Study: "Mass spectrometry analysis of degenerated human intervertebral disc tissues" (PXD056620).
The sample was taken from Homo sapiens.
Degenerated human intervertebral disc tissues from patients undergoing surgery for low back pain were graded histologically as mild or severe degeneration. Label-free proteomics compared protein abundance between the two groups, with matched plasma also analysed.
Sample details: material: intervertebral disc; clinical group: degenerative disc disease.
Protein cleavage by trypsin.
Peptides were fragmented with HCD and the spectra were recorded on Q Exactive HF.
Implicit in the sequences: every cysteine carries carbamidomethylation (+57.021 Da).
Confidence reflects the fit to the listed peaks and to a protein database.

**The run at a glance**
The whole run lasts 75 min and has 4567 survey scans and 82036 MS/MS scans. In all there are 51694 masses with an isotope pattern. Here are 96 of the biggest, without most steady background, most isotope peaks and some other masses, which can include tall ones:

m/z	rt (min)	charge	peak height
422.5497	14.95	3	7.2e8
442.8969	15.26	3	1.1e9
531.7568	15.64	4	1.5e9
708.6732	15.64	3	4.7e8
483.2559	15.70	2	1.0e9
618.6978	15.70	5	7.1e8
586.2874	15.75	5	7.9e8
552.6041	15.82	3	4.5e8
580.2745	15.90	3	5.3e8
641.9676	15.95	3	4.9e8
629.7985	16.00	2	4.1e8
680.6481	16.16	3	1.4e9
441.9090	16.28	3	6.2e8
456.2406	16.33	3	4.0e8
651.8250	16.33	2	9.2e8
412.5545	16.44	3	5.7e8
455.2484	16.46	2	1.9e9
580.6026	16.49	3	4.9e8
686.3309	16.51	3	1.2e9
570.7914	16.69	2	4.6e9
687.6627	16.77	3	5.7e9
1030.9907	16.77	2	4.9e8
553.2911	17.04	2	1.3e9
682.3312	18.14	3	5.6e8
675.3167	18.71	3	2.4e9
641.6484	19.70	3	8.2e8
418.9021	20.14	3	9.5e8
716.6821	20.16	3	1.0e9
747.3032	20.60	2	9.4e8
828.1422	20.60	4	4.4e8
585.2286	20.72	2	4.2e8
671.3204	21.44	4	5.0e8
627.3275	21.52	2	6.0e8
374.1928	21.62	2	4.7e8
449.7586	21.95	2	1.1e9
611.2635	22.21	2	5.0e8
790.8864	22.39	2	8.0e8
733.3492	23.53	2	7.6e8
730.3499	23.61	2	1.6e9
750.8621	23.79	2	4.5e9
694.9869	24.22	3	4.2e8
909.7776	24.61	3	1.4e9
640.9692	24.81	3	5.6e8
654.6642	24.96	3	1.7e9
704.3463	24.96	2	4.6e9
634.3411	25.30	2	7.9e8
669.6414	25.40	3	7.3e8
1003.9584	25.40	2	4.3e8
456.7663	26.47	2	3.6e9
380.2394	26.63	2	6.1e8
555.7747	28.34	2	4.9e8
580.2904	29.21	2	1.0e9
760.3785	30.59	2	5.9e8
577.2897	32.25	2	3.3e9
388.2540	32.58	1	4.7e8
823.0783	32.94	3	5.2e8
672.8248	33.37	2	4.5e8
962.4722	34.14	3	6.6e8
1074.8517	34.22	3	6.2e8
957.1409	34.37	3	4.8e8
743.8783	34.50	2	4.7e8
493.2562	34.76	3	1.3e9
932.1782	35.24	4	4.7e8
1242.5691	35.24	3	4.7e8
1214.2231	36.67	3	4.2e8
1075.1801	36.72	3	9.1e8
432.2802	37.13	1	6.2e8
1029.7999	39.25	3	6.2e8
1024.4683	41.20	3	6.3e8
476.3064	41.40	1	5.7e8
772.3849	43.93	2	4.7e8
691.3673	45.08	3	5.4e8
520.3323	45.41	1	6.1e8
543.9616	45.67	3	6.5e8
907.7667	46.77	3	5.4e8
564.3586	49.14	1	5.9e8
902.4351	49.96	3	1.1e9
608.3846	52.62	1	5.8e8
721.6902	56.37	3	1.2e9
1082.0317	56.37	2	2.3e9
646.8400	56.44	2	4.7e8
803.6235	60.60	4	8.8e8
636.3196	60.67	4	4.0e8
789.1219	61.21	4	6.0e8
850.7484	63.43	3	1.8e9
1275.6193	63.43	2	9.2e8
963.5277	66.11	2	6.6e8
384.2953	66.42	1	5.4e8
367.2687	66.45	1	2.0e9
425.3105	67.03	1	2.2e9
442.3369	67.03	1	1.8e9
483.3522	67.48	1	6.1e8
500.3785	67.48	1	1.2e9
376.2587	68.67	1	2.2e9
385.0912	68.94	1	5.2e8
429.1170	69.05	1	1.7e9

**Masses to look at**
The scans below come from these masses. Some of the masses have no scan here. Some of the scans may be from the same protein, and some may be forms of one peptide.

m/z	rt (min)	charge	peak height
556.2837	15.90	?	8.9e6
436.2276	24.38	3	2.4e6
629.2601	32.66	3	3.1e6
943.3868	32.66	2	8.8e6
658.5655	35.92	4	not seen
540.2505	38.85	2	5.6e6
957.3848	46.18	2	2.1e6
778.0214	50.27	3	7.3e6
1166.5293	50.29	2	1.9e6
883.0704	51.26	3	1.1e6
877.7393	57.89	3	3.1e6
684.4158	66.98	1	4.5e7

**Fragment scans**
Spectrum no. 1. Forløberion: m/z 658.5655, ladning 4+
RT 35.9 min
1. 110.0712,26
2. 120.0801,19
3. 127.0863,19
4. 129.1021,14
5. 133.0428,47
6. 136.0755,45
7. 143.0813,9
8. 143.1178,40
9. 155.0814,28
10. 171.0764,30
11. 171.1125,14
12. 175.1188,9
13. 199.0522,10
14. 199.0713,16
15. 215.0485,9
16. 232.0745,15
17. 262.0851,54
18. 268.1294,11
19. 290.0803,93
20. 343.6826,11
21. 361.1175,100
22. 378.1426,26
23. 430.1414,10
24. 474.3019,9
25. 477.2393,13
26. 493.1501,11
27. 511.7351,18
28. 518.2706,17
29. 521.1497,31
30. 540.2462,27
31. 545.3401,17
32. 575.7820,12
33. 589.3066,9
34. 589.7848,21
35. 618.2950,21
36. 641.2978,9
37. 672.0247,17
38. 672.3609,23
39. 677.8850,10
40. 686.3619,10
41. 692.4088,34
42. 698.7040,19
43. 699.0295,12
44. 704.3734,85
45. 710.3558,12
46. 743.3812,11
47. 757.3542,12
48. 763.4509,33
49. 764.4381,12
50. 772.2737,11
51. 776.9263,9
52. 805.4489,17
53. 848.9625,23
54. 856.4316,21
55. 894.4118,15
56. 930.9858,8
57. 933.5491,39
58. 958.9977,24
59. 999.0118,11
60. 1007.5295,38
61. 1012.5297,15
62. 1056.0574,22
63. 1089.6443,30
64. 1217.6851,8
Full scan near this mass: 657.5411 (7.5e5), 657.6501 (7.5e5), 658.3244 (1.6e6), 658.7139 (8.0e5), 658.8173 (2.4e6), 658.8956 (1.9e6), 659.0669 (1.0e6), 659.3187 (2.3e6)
Assigned peaks: y4 474.3019, y5 545.3401, y6 692.4088, y7 763.4509, y9 933.5491, y11 1089.6443, y12 1217.6851, y13²⁺ 677.8850, y15²⁺ 776.9263, y16²⁺ 805.4489, y17²⁺ 848.9625, y19²⁺ 958.9977, y20²⁺ 1007.5295, y20³⁺ 672.0247, y21²⁺ 1056.0574, y21³⁺ 704.3734, b2 290.0803, b3 361.1175, b4 521.1497, b7 772.2737, y1-H2O 129.1021, y20-NH3²⁺ 999.0118, a1 133.0428, a2 262.0851, a4 493.1501, PG-CO internal 127.0863, GL-CO internal 143.1178, PG internal 155.0814, GL internal 171.1125, AC internal 232.0745, imm. H 110.0712, imm. F 120.0801, imm. Y 136.0755, y20³⁺ isotope 672.3609
Top hit: CEACPPGYSGPTHQGVGLAFAK(me)ANK
Est. probability: 70%
Runners-up: CEACPPGYSGPTHQGVGLAFAKANK(me) (15%)
The doubt is over which residue is modified.
Protein: Cartilage oligomeric matrix protein (COMP, P49747)

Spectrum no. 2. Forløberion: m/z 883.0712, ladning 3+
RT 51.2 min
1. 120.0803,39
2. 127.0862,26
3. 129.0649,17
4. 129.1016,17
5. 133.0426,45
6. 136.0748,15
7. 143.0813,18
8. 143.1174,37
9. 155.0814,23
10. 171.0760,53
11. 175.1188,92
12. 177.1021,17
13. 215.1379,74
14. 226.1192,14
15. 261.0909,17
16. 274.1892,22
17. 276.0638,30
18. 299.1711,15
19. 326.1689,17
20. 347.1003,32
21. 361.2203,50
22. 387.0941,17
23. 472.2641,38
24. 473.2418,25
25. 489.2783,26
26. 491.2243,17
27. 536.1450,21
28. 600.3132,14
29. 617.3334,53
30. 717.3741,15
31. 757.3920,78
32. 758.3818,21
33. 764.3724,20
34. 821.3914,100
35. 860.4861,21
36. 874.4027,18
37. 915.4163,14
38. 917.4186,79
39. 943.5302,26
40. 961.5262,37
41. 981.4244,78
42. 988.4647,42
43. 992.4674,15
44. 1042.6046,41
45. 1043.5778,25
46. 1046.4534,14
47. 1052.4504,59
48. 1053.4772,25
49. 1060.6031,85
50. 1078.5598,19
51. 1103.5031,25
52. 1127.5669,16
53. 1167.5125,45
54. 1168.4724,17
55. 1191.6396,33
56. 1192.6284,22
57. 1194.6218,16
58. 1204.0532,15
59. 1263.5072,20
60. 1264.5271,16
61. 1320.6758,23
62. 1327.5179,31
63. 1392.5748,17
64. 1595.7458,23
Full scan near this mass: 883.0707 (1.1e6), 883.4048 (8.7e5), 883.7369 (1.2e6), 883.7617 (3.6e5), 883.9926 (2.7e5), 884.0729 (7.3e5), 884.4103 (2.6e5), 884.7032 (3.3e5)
Assigned peaks: y1 175.1188, y2 274.1892, y3 361.2203, y4 489.2783, y5 617.3334, y6 764.3724, y7 821.3914, y8 981.4244, y9 1052.4504, y11 1327.5179, b7 860.4861, b8 961.5262, b9 1060.6031, b10 1191.6396, b11 1320.6758, b13 1595.7458, y5-NH3 600.3132, y7-CH4SO 757.3920, y9-CH4SO 988.4647, b3-H2O 326.1689, b4-H2O 473.2418, b8-H2O 943.5302, b8-H2O²⁺ 472.2641, b9-H2O 1042.6046, b9-NH3 1043.5778, a2 215.1379, ME internal 261.0909, CD internal 276.0638, CDA internal 347.1003, MECD internal 536.1450, imm. F 120.0803, imm. C(cam) 133.0426
Top hit: EITFLK(me)NTVMECDACGM(ox)QQSVR
Est. probability: 85%
Protein: Cartilage oligomeric matrix protein (COMP, P49747)

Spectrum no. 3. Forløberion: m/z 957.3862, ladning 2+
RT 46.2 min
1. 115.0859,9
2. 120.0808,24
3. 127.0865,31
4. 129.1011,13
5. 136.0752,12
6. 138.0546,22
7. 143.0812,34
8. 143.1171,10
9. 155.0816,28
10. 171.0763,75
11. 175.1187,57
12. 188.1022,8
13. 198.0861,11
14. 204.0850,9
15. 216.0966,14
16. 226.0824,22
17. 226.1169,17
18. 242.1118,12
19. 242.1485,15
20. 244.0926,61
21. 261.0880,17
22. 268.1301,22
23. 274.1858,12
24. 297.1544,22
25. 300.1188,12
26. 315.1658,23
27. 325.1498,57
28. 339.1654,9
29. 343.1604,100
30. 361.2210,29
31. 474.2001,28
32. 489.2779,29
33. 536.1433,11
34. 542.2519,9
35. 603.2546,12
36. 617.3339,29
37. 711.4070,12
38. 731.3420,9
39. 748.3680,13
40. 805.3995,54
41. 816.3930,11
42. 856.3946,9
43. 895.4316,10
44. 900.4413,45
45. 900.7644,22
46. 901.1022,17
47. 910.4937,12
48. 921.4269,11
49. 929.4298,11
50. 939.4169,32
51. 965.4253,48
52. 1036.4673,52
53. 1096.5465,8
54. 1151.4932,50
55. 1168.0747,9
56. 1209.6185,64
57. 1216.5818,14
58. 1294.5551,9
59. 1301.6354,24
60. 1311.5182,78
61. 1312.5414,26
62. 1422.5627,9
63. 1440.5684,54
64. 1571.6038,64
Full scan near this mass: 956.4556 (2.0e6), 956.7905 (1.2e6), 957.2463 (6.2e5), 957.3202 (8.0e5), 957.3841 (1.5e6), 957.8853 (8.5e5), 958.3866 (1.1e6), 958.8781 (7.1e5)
Against scan 2, this peptide measures about 733.43 Da lighter. The peaks in common include scan 2's y1, y2, y3, y4 and y5.
Assigned peaks: y1 175.1187, y2 274.1858, y3 361.2210, y4 489.2779, y5 617.3339, y6 748.3680, y7 805.3995, y8 965.4253, y9 1036.4673, y10 1151.4932, y11 1311.5182, y12 1440.5684, y13 1571.6038, b2 244.0926, b3 343.1604, b4 474.2001, y6-NH3 731.3420, y12-H2O 1422.5627, b2-H2O 226.0824, b3-H2O 325.1498, a2 216.0966, a3 315.1658, ME internal 261.0880, MECD internal 536.1433
Top hit: (fo)-NTVMECDACGMQQSVR
Est. probability: 90%
Protein: Cartilage oligomeric matrix protein (COMP, P49747)

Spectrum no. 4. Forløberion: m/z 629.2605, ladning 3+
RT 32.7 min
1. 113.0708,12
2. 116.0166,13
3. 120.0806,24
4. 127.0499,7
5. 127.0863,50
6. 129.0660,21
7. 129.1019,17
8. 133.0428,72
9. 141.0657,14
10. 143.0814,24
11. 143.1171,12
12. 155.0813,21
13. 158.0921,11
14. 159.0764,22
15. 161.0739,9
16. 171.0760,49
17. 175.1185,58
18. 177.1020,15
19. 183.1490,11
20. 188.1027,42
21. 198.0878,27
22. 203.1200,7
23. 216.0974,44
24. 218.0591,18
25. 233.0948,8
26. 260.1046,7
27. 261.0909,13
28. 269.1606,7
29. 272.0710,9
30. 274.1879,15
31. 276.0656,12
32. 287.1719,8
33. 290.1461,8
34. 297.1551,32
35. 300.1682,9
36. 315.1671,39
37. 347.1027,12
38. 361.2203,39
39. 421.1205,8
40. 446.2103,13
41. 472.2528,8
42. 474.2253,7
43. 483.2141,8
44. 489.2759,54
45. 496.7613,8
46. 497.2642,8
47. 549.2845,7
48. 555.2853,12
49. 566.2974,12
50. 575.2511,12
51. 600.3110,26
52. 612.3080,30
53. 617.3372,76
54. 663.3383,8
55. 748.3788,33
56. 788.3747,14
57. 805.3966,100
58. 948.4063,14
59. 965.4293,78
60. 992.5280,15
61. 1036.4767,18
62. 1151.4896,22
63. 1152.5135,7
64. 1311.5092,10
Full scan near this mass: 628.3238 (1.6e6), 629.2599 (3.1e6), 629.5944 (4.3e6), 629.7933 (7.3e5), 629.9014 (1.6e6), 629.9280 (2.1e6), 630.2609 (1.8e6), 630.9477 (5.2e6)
Relative to scan 3, the neutral mass is about 28.00 Da lighter. The peaks in common include that scan's y4, y5, y6, y7, y8, y9, y10 and y11. Moved by the same mass: scan 3's b2 to 216.0974, b3 to 315.1671, b4 to 446.2103.
Assigned peaks: y1 175.1185, y2 274.1879, y3 361.2203, y4 489.2759, y5 617.3372, y6 748.3788, y7 805.3966, y8 965.4293, y8²⁺ 483.2141, y9 1036.4767, y10 1151.4896, y11 1311.5092, b2 216.0974, b3 315.1671, b4 446.2103, b5 575.2511, y1-NH3 158.0921, y4-NH3 472.2528, y5-NH3 600.3110, y5-H2O²⁺ 300.1682, y7-NH3 788.3747, y8-NH3 948.4063, b2-H2O 198.0878, b3-H2O 297.1551, a2 188.1027, a3 287.1719, CG internal 218.0591, ME-CO internal 233.0948, MQ internal 260.1046, ME internal 261.0909, CD internal 276.0656, CDA internal 347.1027, MEC internal 421.1205, imm. C(cam) 133.0428
Top hit: NTVMECDACGMQQSVR
Est. probability: 99%
Protein: Cartilage oligomeric matrix protein (COMP, P49747)

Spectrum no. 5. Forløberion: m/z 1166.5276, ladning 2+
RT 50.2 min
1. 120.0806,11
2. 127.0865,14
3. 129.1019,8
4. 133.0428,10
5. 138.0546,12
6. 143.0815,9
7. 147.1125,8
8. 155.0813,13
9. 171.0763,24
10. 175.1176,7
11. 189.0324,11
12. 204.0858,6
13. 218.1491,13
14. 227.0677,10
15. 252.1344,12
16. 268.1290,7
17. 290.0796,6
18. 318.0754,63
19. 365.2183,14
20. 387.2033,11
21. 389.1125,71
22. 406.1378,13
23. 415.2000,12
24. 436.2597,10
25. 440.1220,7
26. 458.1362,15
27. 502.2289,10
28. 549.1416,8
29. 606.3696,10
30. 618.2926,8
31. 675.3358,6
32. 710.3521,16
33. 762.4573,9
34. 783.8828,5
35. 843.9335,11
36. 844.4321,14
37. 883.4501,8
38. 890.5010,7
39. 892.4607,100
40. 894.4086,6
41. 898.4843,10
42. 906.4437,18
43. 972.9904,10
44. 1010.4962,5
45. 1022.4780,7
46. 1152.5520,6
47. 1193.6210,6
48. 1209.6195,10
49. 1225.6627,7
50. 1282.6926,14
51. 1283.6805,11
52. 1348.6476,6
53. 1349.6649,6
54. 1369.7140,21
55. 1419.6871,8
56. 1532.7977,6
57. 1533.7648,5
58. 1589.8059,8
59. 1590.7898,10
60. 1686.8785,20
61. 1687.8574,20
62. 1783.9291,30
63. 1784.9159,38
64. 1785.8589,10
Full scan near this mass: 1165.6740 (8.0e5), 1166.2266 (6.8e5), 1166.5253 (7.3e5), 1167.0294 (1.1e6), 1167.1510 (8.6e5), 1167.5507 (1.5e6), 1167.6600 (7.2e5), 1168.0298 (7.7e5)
Assigned peaks: y1 147.1125, y2 218.1491, y3 365.2183, y4 436.2597, y6 606.3696, y8 762.4573, y9 890.5010, y12 1225.6627, y13 1282.6926, y14 1369.7140, y15 1532.7977, y16 1589.8059, y17 1686.8785, y17²⁺ 843.9335, y18 1783.9291, y18²⁺ 892.4607, b1 189.0324, b2 318.0754, b3 389.1125, b4 549.1416, y1-H2O 129.1019, y18-H2O²⁺ 883.4501, a2 290.0796, PG-CO internal 127.0865, PG internal 155.0813, PPG internal 252.1344, PPGY internal 415.2000, PPGYS internal 502.2289, imm. F 120.0806, imm. C(cam) 133.0428, y17²⁺ isotope 844.4321
Top hit: (fo)-CEACPPGYSGPTHQGVGLAFAK
Est. probability: 90%
Protein: Cartilage oligomeric matrix protein (COMP, P49747)

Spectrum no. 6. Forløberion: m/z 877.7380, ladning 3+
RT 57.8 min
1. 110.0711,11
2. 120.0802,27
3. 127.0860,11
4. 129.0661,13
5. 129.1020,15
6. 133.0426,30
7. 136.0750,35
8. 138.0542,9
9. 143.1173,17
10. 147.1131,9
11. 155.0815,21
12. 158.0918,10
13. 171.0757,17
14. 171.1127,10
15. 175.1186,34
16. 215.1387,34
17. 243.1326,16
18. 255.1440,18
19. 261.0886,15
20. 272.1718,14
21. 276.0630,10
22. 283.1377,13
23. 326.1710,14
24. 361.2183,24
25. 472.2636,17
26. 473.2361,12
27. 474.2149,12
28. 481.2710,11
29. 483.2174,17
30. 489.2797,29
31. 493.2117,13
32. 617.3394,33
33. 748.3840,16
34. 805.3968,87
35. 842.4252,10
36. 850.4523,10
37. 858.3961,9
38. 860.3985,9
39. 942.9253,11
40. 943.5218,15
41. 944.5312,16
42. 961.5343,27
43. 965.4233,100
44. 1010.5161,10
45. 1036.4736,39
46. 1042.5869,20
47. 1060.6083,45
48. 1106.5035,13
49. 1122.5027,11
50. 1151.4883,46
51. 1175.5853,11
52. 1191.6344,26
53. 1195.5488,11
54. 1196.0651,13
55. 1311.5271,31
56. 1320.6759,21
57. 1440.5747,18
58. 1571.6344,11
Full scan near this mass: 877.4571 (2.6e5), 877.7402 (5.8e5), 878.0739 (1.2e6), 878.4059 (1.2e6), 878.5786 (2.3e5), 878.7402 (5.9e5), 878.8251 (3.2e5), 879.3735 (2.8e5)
Compared with scan 2, this peptide measures about 16.00 Da lighter. The peaks in common include that scan's b8, b9, b10, b11, y1, y3, y4 and y5. Moved by the same mass: that scan's y6 to 748.3840, y7 to 805.3968, y8 to 965.4233, y9 to 1036.4736, y11 to 1311.5271.
Assigned peaks: y1 175.1186, y3 361.2183, y4 489.2797, y5 617.3394, y6 748.3840, y7 805.3968, y8 965.4233, y8²⁺ 483.2174, y9 1036.4736, y10 1151.4883, y11 1311.5271, y12 1440.5747, y13 1571.6344, b2 243.1326, b8 961.5343, b8²⁺ 481.2710, b9 1060.6083, b10 1191.6344, b11 1320.6759, y1-NH3 158.0918, y8-H2O²⁺ 474.2149, b3-H2O 326.1710, b4-H2O 473.2361, b8-H2O 943.5218, b8-H2O²⁺ 472.2636, b9-H2O 1042.5869, a2 215.1387, ME internal 261.0886, CD internal 276.0630, imm. F 120.0802, imm. C(cam) 133.0426, b8-H2O isotope 944.5312
Top hit: EITFLK(me)NTVMECDACGMQQSVR
Est. probability: 85%
Protein: Cartilage oligomeric matrix protein (COMP, P49747)

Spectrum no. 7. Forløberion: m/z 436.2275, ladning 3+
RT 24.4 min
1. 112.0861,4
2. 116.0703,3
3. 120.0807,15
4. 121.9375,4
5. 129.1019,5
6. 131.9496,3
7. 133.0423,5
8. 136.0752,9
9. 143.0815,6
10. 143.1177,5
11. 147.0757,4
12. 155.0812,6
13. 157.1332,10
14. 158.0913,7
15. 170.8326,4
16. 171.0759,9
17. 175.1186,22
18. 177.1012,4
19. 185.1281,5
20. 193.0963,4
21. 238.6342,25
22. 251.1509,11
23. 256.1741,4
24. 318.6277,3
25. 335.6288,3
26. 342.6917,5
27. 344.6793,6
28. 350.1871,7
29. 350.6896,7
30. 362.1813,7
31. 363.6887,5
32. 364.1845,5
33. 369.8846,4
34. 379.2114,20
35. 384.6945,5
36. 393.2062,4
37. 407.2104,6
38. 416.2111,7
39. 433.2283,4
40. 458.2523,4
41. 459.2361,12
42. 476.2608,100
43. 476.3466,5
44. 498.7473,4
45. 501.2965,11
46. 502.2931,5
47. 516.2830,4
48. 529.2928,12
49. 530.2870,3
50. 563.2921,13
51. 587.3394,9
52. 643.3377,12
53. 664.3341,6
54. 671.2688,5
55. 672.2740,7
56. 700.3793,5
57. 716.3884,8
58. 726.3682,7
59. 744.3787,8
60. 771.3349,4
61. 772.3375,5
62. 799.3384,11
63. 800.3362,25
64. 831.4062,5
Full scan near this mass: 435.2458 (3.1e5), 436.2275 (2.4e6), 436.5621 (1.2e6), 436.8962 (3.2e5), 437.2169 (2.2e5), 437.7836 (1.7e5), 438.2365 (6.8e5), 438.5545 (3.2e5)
Assigned peaks: y1 175.1186, y3 379.2114, y4 476.2608, y4²⁺ 238.6342, y5 563.2921, y6 664.3341, b2 256.1741, b3 416.2111, b4 529.2928, b5 643.3377, b6 744.3787, b7 831.4062, y1-NH3 158.0913, y3-NH3 362.1813, y4-H2O 458.2523, y4-NH3 459.2361, b2-NH3²⁺ 120.0807, b6-H2O 726.3682, b6-H2O²⁺ 363.6887, b6-NH3²⁺ 364.1845, b7-H2O²⁺ 407.2104, a4 501.2965, a6 716.3884, PG internal 155.0812, imm. R-NH3 112.0861, imm. C(cam) 133.0423
Top hit: VRCINTSPGFR
Est. probability: 99%
Protein: Cartilage oligomeric matrix protein (COMP, P49747)

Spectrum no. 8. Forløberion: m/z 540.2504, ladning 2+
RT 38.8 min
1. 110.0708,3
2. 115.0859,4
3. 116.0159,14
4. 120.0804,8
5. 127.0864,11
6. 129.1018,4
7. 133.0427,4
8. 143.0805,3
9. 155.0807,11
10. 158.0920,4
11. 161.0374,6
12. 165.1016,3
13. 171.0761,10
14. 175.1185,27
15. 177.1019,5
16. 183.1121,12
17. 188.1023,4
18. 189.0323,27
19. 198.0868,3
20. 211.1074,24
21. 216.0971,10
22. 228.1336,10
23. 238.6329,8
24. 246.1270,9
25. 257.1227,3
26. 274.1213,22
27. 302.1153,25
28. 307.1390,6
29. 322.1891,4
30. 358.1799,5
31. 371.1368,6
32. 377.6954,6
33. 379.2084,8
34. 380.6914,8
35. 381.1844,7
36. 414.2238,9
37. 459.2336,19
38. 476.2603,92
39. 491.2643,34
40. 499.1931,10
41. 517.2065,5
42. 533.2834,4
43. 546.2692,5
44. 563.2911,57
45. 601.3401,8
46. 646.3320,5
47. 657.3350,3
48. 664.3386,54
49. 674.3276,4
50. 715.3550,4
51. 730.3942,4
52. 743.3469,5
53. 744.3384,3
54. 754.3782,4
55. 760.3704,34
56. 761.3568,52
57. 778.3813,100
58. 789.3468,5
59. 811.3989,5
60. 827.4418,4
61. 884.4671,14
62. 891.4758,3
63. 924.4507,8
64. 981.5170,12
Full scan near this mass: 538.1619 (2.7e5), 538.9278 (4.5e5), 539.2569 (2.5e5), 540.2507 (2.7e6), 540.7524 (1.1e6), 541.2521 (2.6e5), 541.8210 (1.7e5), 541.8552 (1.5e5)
Compared with scan 7, the neutral mass is about 227.17 Da lighter. Shared peaks include that scan's y1, y3, y4, y4²⁺, y5 and y6. Shifted by that mass: scan 7's b3 to 189.0323 (b1 here), b4 to 302.1153 (b2 here), b6 to 517.2065 (b4 here).
Assigned peaks: y1 175.1185, y2 322.1891, y3 379.2084, y4 476.2603, y4²⁺ 238.6329, y5 563.2911, y6 664.3386, y7 778.3813, b1 189.0323, b2 302.1153, b4 517.2065, y1-NH3 158.0920, y4-NH3 459.2336, y5-NH3 546.2692, y6-H2O 646.3320, y7-H2O 760.3704, y7-NH3 761.3568, y7-H2O²⁺ 380.6914, y7-NH3²⁺ 381.1844, b4-H2O 499.1931, a1 161.0374, a2 274.1213, PG-CO internal 127.0864, PG internal 155.0807, NT-CO internal 188.1023, NT-H2O internal 198.0868, NT internal 216.0971, IN internal 228.1336, imm. F 120.0804, imm. C(cam) 133.0427
Top hit: (fo)-CINTSPGFR
Est. probability: 90%
Protein: Cartilage oligomeric matrix protein (COMP, P49747)

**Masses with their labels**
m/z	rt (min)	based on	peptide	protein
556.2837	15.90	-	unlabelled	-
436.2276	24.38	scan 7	VRCINTSPGFR	COMP
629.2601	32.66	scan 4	NTVMECDACGMQQSVR	COMP
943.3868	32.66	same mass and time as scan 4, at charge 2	NTVMECDACGMQQSVR	COMP
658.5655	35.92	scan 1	CEACPPGYSGPTHQGVGLAFAK(me)ANK (site uncertain)	COMP
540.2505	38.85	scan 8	(fo)-CINTSPGFR	COMP
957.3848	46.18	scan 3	(fo)-NTVMECDACGMQQSVR	COMP
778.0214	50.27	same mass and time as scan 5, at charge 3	(fo)-CEACPPGYSGPTHQGVGLAFAK	COMP
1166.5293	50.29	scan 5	(fo)-CEACPPGYSGPTHQGVGLAFAK	COMP
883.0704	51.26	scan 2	EITFLK(me)NTVMECDACGM(ox)QQSVR	COMP
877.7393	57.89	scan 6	EITFLK(me)NTVMECDACGMQQSVR	COMP
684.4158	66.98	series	likely an ethoxylated polymer, one of a series with steps of C2H4O	-

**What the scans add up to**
- Scans 1, 2, 3, 4, 5, 6, 7 and 8: 6 peptides of Cartilage oligomeric matrix protein (COMP, P49747). These scans cover residues 58-79 and 140-175 of its 757 residues.